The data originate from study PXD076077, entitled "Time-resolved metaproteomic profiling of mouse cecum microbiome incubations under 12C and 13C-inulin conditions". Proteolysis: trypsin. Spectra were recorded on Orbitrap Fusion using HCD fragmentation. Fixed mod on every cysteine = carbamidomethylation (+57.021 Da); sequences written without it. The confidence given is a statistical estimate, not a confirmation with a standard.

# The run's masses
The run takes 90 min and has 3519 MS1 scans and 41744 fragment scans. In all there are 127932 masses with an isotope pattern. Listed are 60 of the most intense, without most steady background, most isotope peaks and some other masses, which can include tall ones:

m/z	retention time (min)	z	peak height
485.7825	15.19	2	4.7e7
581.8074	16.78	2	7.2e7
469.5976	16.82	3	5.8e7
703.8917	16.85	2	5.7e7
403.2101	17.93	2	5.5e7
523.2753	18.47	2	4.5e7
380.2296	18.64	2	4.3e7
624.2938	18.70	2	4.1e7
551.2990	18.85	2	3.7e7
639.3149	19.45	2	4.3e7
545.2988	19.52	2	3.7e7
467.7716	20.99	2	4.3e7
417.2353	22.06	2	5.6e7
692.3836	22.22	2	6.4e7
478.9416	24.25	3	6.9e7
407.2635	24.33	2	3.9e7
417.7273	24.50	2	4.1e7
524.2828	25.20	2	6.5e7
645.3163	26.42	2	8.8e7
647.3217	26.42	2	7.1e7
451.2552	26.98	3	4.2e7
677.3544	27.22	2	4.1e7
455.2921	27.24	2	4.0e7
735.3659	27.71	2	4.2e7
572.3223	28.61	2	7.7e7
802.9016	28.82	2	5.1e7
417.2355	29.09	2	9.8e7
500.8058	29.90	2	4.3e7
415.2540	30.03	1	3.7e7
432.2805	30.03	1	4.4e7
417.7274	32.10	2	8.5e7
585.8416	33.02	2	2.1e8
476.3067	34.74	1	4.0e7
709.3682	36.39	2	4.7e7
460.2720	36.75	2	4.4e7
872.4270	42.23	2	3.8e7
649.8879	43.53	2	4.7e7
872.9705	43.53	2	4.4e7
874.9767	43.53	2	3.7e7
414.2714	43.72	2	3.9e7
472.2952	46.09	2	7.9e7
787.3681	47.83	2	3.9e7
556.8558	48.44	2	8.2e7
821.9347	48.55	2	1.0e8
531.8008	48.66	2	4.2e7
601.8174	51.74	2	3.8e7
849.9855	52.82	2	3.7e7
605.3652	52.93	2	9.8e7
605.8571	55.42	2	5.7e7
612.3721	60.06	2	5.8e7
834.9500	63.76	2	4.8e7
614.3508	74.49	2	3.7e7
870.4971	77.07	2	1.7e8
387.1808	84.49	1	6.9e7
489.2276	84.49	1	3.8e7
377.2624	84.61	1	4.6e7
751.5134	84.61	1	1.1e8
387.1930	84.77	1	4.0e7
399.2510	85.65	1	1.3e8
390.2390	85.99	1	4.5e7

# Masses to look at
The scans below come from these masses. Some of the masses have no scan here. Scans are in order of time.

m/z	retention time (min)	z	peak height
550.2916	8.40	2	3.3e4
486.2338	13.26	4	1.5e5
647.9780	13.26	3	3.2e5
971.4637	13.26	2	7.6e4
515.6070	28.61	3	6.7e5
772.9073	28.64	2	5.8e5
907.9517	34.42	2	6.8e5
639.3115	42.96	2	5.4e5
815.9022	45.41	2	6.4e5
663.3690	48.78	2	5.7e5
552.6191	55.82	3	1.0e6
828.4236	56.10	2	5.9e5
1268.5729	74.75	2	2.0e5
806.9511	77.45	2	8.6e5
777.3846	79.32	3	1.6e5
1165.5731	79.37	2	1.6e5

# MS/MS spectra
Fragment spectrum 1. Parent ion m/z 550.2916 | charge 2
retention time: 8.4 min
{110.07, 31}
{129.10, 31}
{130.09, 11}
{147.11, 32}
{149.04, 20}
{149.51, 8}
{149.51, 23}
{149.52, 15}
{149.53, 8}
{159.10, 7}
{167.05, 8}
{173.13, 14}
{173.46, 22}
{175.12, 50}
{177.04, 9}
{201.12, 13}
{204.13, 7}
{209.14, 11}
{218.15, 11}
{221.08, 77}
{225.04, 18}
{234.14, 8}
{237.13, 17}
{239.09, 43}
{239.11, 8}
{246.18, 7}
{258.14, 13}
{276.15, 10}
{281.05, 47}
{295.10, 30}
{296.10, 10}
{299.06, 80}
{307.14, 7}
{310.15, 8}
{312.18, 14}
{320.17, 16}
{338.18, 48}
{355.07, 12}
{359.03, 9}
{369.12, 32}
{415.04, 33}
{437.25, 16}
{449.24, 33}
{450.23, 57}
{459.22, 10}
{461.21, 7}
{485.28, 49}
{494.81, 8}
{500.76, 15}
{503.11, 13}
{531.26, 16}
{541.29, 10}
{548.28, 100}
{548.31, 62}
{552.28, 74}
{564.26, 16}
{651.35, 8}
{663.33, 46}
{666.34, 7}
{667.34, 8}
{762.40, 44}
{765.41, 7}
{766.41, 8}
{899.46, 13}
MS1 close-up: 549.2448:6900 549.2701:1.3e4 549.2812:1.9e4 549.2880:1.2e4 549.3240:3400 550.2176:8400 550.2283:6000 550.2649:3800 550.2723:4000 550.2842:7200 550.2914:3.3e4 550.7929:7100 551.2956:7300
Marked peaks:
m/z 175.12: y1 +R
m/z 312.18: y2 +H
m/z 449.24: y3 +H
m/z 564.26: y4 +D
m/z 663.33: y5 +V
m/z 762.40: y6 +V
m/z 899.46: y7 +H
m/z 450.23: y7 2+
m/z 500.76: y8 2+ +T
m/z 201.12: b2 +VT
m/z 338.18: b3 +H
m/z 437.25: b4 +V
m/z 651.35: b6 +VD
m/z 320.17: b3-H2O
m/z 173.13: a2
m/z 541.29: precursor-H2O 2+
m/z 110.07: imm H
Peptide: VTHVVDHHR - 0.99

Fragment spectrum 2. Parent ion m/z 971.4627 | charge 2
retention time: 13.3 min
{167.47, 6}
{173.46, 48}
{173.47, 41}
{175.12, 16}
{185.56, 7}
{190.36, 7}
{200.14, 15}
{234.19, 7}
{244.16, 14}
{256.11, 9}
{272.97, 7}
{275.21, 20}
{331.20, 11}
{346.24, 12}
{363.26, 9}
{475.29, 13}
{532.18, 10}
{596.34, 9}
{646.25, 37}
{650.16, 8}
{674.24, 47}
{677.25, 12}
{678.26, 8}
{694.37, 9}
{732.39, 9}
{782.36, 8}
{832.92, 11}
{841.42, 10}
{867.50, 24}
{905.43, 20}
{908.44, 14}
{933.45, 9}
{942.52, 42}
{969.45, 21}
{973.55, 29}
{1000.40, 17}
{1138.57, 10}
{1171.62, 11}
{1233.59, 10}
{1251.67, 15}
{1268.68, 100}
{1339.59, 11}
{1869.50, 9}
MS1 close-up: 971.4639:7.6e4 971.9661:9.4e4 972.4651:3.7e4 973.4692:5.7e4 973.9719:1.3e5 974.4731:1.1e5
Marked peaks:
m/z 275.21: y2 +KK
m/z 346.24: y3 +A
m/z 475.29: y4 +E
m/z 732.39: y6 +QE
m/z 942.52: y8 +PI
m/z 1171.62: y10 +TQ
m/z 1268.68: y11 +P
m/z 674.24: b5
m/z 1000.40: b8 +PTQ
m/z 1251.67: y11-NH3
m/z 694.37: y12-H2O 2+
m/z 646.25: a5
Peptide: YDEEHPTQPIQEEAKK - 0.90

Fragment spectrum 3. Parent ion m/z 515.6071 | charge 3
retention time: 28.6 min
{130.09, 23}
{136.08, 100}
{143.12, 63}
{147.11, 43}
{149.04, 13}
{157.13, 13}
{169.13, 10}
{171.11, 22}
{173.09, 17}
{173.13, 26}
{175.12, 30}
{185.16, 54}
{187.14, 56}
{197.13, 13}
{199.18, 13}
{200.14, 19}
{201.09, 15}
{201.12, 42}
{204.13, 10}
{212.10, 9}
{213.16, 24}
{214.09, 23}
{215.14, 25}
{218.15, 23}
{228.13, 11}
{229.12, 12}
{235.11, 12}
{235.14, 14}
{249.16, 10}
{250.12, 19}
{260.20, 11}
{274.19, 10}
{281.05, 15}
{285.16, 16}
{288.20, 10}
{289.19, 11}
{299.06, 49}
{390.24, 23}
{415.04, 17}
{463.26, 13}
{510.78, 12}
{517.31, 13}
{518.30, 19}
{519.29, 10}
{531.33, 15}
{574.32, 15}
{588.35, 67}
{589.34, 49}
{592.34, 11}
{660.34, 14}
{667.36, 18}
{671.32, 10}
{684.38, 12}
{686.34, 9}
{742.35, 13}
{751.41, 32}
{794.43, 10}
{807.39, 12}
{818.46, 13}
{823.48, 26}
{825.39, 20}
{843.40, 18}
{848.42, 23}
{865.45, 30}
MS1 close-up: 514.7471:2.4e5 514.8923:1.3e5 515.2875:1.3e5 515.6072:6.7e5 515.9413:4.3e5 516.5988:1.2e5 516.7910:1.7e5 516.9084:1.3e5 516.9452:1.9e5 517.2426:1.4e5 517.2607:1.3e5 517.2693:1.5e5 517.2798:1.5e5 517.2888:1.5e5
Marked peaks:
m/z 147.11: y1 +K
m/z 218.15: y2 +A
m/z 289.19: y3 +A
m/z 390.24: y4 +T
m/z 518.30: y5 +Q
m/z 589.34: y6 +A
m/z 171.11: b2 +IG
m/z 671.32: b6
m/z 742.35: b7 +A
m/z 843.40: b8 +T
m/z 130.09: y1-NH3
m/z 200.14: y2-H2O
m/z 201.12: y2-NH3
m/z 825.39: b8-H2O
m/z 143.12: a2
m/z 136.08: imm Y
Peptide: IGYHEAATIAQTAAK - 0.99

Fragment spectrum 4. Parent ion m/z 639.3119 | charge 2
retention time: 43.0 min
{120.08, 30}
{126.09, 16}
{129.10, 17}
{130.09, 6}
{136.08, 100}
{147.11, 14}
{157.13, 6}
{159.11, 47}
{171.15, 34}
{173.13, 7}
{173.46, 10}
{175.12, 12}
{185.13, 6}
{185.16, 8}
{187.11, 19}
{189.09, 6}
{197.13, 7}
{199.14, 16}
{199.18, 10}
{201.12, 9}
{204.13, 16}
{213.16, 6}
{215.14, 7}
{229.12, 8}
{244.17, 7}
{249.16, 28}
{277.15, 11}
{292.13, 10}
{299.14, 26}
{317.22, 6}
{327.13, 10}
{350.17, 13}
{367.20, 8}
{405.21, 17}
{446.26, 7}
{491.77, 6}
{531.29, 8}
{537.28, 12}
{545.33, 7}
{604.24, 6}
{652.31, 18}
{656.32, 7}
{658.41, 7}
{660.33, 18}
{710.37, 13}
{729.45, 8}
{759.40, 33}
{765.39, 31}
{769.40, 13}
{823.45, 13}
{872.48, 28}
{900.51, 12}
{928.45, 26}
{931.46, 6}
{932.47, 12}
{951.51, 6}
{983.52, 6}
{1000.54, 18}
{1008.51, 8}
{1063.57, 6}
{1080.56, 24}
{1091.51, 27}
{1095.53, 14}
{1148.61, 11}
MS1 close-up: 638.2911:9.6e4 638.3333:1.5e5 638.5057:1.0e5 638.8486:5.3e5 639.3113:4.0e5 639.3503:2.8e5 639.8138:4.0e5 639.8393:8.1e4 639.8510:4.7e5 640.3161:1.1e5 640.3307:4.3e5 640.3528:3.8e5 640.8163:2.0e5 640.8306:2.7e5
Marked peaks:
m/z 175.12: y1 +R
m/z 537.28: y4 +NTF
m/z 652.31: y5 +D
m/z 765.39: y6 +I
m/z 928.45: y7 +Y
m/z 1091.51: y8 +Y
m/z 187.11: b2 +SV
m/z 350.17: b3 +Y
m/z 159.11: a2
m/z 120.08: imm F
m/z 136.08: imm Y
Peptide: SVYYIDNTFR - 0.99

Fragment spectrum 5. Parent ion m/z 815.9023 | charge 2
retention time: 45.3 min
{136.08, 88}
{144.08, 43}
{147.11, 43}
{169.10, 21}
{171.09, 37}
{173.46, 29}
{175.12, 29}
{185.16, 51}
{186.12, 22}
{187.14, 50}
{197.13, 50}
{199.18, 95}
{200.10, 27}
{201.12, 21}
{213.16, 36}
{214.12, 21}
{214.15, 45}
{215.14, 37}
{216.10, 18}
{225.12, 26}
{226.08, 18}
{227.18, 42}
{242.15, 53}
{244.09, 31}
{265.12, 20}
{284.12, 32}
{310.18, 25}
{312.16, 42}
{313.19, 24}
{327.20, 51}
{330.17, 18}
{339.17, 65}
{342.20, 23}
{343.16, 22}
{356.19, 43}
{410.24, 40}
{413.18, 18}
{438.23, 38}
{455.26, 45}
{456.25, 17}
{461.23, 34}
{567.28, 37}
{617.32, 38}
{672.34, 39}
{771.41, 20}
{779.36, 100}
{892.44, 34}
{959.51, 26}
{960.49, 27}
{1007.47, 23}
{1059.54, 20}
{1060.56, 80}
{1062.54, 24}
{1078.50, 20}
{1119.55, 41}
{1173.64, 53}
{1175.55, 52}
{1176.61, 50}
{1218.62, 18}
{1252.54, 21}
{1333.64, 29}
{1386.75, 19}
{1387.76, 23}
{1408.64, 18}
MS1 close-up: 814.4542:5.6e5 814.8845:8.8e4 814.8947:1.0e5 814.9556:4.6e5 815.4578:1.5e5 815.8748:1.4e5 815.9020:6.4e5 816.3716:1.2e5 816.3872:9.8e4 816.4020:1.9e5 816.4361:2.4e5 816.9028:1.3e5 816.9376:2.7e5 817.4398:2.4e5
Marked peaks:
m/z 147.11: y1 +K
m/z 310.18: y2 +Y
m/z 567.28: y5 +AGE
m/z 779.36: y7 +PD
m/z 892.44: y8 +L
m/z 1007.47: y9 +D
m/z 1078.50: y10 +A
m/z 1175.55: y11 +P
m/z 227.18: b2 +LI
m/z 342.20: b3 +D
m/z 456.25: b4 +N
m/z 438.23: b4-H2O
m/z 199.18: a2
m/z 244.09: int DAG
m/z 284.12: int PAD
m/z 343.16: int IDN
m/z 136.08: imm Y
Peptide: LIDNPADLPDAGEYK - 0.99

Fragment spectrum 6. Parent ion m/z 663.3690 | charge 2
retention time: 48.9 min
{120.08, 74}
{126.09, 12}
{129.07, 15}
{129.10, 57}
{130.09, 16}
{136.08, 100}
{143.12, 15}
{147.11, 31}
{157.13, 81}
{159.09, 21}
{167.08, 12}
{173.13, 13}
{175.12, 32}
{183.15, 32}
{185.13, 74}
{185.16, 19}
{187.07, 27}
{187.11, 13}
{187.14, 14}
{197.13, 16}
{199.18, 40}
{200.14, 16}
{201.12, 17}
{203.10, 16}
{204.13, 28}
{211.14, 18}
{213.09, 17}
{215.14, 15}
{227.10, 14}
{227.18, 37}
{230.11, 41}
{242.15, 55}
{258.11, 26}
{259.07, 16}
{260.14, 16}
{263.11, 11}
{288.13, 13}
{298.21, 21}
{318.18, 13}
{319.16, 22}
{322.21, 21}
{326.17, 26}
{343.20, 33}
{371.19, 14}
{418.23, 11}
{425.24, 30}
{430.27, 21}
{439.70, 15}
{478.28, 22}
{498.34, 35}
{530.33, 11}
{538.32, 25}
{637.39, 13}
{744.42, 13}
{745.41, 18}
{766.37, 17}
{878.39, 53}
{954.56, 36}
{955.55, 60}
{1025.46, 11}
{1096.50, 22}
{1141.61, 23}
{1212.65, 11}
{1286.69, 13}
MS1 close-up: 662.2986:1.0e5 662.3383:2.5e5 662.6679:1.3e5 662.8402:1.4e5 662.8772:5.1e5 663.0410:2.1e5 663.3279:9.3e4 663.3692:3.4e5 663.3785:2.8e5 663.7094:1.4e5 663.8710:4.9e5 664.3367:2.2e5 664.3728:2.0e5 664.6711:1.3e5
Marked peaks:
m/z 147.11: y1 +K
m/z 204.13: y2 +G
m/z 319.16: y3 +N[+0.9840]
m/z 418.23: y4 +V
m/z 745.41: y7 +DVL
m/z 955.55: y9 +PI
m/z 478.28: y9 2+
m/z 1141.61: y11 +GE
m/z 1212.65: y12 +A
m/z 185.13: b2 +IA
m/z 242.15: b3 +G
m/z 371.19: b4 +E
m/z 129.10: y1-H2O
m/z 130.09: y1-NH3
m/z 187.11: y2-NH3
m/z 157.13: a2
m/z 343.20: a4
m/z 258.11: int AGE
m/z 326.17: int PID
m/z 425.24: int PIDV
m/z 538.32: int PIDVL
m/z 637.39: int PIDVLV
Peptide: IAGEPIDVLVN[+0.9840]GK - 0.90

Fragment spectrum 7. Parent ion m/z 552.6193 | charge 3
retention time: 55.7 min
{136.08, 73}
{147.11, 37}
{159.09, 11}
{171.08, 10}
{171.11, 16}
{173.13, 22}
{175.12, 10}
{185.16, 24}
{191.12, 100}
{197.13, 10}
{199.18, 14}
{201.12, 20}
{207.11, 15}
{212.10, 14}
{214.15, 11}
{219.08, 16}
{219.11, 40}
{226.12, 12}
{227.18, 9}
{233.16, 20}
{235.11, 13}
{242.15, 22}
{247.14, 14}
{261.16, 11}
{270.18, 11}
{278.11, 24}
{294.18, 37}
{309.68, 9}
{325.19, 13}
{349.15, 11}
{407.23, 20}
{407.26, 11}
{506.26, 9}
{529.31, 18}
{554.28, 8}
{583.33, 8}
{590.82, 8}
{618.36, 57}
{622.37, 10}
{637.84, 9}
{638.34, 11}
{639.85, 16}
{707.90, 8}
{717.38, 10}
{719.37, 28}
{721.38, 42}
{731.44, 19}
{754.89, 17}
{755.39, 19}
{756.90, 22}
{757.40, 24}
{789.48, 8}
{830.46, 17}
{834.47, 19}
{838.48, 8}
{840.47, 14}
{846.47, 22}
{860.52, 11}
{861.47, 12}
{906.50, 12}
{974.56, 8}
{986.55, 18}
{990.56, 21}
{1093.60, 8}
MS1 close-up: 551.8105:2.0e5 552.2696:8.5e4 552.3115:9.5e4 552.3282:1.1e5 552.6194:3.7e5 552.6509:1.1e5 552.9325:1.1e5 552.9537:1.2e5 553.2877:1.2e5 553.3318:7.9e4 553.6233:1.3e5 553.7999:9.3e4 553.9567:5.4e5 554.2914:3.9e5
Marked peaks:
m/z 147.11: y1 +K
m/z 294.18: y2 +F
m/z 407.26: y3 +L
m/z 261.16: y4 2+ +N
m/z 618.36: y5 +P
m/z 309.68: y5 2+
m/z 731.44: y6 +L
m/z 846.47: y7 +D
m/z 974.56: y8 +K
m/z 637.84: y11 2+ +NAD
m/z 719.37: y12 2+ +Y
m/z 754.89: y13 2+ +A
m/z 219.11: b2 +FA
m/z 191.12: a2
m/z 325.19: int LPN
m/z 349.15: int AYN
m/z 136.08: imm Y
m/z 638.34: y11 2+ isotope
m/z 755.39: y13 2+ isotope
Peptide: FAYNADKDLPNLFK - 0.99

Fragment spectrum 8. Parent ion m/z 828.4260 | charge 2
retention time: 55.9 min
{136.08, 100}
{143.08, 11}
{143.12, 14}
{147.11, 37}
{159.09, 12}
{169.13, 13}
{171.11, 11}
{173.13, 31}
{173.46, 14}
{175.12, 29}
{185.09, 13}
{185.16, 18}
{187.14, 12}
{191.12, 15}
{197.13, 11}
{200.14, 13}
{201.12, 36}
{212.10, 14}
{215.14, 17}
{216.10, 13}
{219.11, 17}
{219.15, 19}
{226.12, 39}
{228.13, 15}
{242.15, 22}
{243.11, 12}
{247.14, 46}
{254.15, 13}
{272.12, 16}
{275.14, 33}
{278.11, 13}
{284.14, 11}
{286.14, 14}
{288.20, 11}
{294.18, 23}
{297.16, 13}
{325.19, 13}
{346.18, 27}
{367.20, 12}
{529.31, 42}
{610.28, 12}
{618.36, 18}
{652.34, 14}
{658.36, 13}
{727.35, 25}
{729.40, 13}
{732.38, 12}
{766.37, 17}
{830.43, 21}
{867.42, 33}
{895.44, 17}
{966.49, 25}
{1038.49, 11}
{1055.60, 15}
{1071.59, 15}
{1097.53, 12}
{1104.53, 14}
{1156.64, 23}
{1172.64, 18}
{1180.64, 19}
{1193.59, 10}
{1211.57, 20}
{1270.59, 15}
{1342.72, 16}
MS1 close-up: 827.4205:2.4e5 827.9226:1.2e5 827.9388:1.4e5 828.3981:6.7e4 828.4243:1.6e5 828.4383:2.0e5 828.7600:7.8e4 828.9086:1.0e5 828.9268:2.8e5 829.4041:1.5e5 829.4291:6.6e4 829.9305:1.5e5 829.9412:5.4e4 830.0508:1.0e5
Same neutral mass as scan 7, at another charge and at about the same time. Recurring here: scan 7's b2, y1, y2 and y5.
Marked peaks:
m/z 147.11: y1 +K
m/z 294.18: y2 +F
m/z 618.36: y5 +PNL
m/z 219.11: b2 +FA
m/z 1038.49: b9
m/z 1071.59: y9-H2O
m/z 191.12: a2
m/z 136.08: imm Y
Peptide: FAYNADKDLPNLFK - 0.90

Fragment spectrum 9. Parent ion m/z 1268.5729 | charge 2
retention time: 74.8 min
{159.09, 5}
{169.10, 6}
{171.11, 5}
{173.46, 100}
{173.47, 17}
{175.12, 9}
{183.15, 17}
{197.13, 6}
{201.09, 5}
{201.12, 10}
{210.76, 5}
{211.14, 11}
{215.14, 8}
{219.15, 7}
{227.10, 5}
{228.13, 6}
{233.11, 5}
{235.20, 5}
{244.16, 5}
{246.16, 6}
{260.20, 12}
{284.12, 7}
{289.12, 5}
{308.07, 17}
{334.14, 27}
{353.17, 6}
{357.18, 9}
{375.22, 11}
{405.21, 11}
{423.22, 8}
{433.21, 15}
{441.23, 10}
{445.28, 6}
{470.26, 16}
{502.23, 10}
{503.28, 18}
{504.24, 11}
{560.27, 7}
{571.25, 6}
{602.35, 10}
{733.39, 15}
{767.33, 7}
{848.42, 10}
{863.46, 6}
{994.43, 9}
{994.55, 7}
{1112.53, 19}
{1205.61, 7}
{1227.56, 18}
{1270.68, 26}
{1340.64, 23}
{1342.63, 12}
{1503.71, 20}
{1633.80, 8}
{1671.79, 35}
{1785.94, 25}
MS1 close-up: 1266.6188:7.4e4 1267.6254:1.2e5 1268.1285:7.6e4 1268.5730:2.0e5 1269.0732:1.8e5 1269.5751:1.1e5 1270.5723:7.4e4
Marked peaks:
m/z 260.20: y2 +LK
m/z 375.22: y3 +D
m/z 503.28: y4 +Q
m/z 602.35: y5 +V
m/z 733.39: y6 +M
m/z 848.42: y7 +D
m/z 1112.53: y9 +TY
m/z 1227.56: y10 +D
m/z 1340.64: y11 +L
m/z 1503.71: y12 +Y
m/z 1671.79: y14 +PA
m/z 334.14: b3 +ADF
m/z 433.21: b4 +V
m/z 504.24: b5 +A
m/z 405.21: a4
m/z 357.18: int QDL
m/z 560.27: int PAYLD
Peptide: ADFVACSNPAYLDTYDMVQDLK - 0.99

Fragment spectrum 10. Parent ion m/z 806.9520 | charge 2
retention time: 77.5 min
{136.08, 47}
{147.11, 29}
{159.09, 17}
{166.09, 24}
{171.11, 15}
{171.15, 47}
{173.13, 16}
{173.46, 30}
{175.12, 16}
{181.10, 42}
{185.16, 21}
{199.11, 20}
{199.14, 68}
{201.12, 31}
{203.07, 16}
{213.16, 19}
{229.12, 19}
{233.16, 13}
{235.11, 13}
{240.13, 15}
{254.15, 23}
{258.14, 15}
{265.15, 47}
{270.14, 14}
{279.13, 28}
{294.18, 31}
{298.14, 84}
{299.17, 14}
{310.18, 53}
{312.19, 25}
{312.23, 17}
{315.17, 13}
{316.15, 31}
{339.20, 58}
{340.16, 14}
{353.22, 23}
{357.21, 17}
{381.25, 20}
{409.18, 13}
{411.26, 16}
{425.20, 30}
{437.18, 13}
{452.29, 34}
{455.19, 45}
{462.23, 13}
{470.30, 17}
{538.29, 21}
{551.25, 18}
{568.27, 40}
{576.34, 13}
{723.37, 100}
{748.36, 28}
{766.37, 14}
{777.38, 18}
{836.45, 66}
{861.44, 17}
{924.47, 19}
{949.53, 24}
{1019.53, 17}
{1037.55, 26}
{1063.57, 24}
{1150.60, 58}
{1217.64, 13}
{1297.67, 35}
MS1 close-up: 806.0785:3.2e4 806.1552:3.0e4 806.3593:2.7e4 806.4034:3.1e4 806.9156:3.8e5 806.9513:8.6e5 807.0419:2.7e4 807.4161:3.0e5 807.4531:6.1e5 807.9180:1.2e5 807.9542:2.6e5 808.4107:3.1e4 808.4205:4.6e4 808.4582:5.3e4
Marked peaks:
m/z 166.09: y1 +F
m/z 265.15: y2 +V
m/z 576.34: y5 +PTI
m/z 199.14: b2 +VV
m/z 312.23: b3 +I
m/z 470.30: b5 +SA
m/z 924.47: b10
m/z 1037.55: b11 +L
m/z 381.25: b4-H2O
m/z 452.29: b5-H2O
m/z 1217.64: b13-H2O
m/z 171.15: a2
Peptide: VVISAPAGNDLPTIVF - 0.90

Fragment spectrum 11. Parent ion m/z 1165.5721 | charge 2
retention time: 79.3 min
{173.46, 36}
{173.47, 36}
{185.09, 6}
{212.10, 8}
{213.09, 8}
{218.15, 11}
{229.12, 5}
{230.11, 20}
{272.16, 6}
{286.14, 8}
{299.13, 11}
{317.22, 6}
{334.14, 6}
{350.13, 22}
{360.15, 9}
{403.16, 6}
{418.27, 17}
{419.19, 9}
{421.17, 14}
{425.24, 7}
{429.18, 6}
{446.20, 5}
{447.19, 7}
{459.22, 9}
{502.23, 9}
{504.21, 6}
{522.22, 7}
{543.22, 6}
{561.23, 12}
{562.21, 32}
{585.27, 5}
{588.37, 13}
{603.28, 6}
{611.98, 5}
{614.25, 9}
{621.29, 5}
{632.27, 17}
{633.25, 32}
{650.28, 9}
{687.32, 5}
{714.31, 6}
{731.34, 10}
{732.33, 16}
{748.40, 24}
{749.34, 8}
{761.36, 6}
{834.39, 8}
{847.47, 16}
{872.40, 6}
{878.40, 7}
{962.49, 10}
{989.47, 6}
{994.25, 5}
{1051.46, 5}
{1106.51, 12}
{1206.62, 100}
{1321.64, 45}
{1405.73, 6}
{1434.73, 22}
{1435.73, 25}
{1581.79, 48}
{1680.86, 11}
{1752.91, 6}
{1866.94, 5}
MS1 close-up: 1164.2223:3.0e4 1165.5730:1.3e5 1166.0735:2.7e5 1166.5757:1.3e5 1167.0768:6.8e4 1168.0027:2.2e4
Marked peaks:
m/z 218.15: y2 +AK
m/z 317.22: y3 +V
m/z 418.27: y4 +T
m/z 588.37: y6 +GL
m/z 748.40: y7 +C
m/z 847.47: y8 +V
m/z 962.49: y9 +D
m/z 1206.62: y11 +PF
m/z 1321.64: y12 +D
m/z 1434.73: y13 +L
m/z 1581.79: y14 +F
m/z 1680.86: y15 +V
m/z 1866.94: y17 +DA
m/z 230.11: b2 +QT
m/z 650.28: b6
m/z 749.34: b7 +V
m/z 212.10: b2-H2O
m/z 213.09: b2-NH3
m/z 299.13: b3-H2O
m/z 446.20: b4-H2O
m/z 447.19: b4-NH3
m/z 561.23: b5-H2O
m/z 562.21: b5-NH3
m/z 632.27: b6-H2O
m/z 633.25: b6-NH3
m/z 731.34: b7-H2O
m/z 878.40: b8-H2O
m/z 1106.51: b10-H2O
m/z 229.12: int LD
m/z 272.16: int GLT
m/z 286.14: int DAV
m/z 334.14: int FDA
m/z 350.13: int SFD
m/z 360.15: int DPF
m/z 421.17: int SFDA
m/z 459.22: int PFDV
m/z 1435.73: y13 isotope
Peptide: QTSFDAVFLDPFDVCGLTVAK - 0.99

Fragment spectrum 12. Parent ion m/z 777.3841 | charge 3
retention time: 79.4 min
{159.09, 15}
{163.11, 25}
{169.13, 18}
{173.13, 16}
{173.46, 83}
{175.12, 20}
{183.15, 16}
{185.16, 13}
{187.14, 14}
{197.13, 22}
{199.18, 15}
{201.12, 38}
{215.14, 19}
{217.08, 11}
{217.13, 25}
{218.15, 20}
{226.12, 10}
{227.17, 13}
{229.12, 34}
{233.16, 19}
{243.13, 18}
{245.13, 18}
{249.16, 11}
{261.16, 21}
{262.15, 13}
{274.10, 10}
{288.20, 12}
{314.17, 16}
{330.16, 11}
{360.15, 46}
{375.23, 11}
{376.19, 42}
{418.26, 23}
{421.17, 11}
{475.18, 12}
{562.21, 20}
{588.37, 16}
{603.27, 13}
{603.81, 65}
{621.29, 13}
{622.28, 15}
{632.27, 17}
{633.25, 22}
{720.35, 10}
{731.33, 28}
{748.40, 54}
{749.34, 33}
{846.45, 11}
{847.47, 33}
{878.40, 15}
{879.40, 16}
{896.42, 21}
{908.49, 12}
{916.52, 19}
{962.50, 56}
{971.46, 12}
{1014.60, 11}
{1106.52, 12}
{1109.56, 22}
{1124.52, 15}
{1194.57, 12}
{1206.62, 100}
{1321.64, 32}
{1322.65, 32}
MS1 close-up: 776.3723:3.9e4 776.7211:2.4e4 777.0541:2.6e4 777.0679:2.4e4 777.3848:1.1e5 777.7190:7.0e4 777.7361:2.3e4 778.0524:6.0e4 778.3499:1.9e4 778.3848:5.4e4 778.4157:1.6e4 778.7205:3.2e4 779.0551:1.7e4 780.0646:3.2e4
Same neutral mass as scan 11, at another charge and at about the same time. The peaks in common include scan 11's y2, y4, y6, y7, y8, y9, y11 and y12.
Marked peaks:
m/z 218.15: y2 +AK
m/z 418.26: y4 +TV
m/z 588.37: y6 +GL
m/z 748.40: y7 +C
m/z 847.47: y8 +V
m/z 962.50: y9 +D
m/z 1109.56: y10 +F
m/z 1206.62: y11 +P
m/z 603.81: y11 2+
m/z 1321.64: y12 +D
m/z 749.34: b7
m/z 896.42: b8 +F
m/z 1124.52: b10 +LD
m/z 201.12: y2-NH3
m/z 562.21: b5-NH3
m/z 632.27: b6-H2O
m/z 633.25: b6-NH3
m/z 731.33: b7-H2O
m/z 878.40: b8-H2O
m/z 1106.52: b10-H2O
m/z 187.14: int LT-CO
m/z 197.13: int LT-H2O
m/z 215.14: int LT
m/z 217.13: int PF-CO
m/z 229.12: int LD
m/z 233.16: int FL-CO
m/z 245.13: int PF
m/z 261.16: int FL
m/z 360.15: int DPF
m/z 376.19: int FLD
m/z 421.17: int SFDA
m/z 475.18: int DPFD
m/z 1322.65: y12 isotope
Peptide: QTSFDAVFLDPFDVCGLTVAK - 0.99

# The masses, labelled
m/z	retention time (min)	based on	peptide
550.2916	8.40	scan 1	VTHVVDHHR
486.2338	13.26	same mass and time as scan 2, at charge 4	YDEEHPTQPIQEEAKK
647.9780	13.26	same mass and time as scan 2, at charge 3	YDEEHPTQPIQEEAKK
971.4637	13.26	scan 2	YDEEHPTQPIQEEAKK
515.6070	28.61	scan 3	IGYHEAATIAQTAAK
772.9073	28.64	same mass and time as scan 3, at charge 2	IGYHEAATIAQTAAK
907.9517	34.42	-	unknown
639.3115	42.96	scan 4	SVYYIDNTFR
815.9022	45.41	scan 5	LIDNPADLPDAGEYK
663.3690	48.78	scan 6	IAGEPIDVLVN[+0.9840]GK
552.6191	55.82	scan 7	FAYNADKDLPNLFK
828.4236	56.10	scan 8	FAYNADKDLPNLFK
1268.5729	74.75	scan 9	ADFVACSNPAYLDTYDMVQDLK
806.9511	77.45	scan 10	VVISAPAGNDLPTIVF
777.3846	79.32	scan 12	QTSFDAVFLDPFDVCGLTVAK
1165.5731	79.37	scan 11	QTSFDAVFLDPFDVCGLTVAK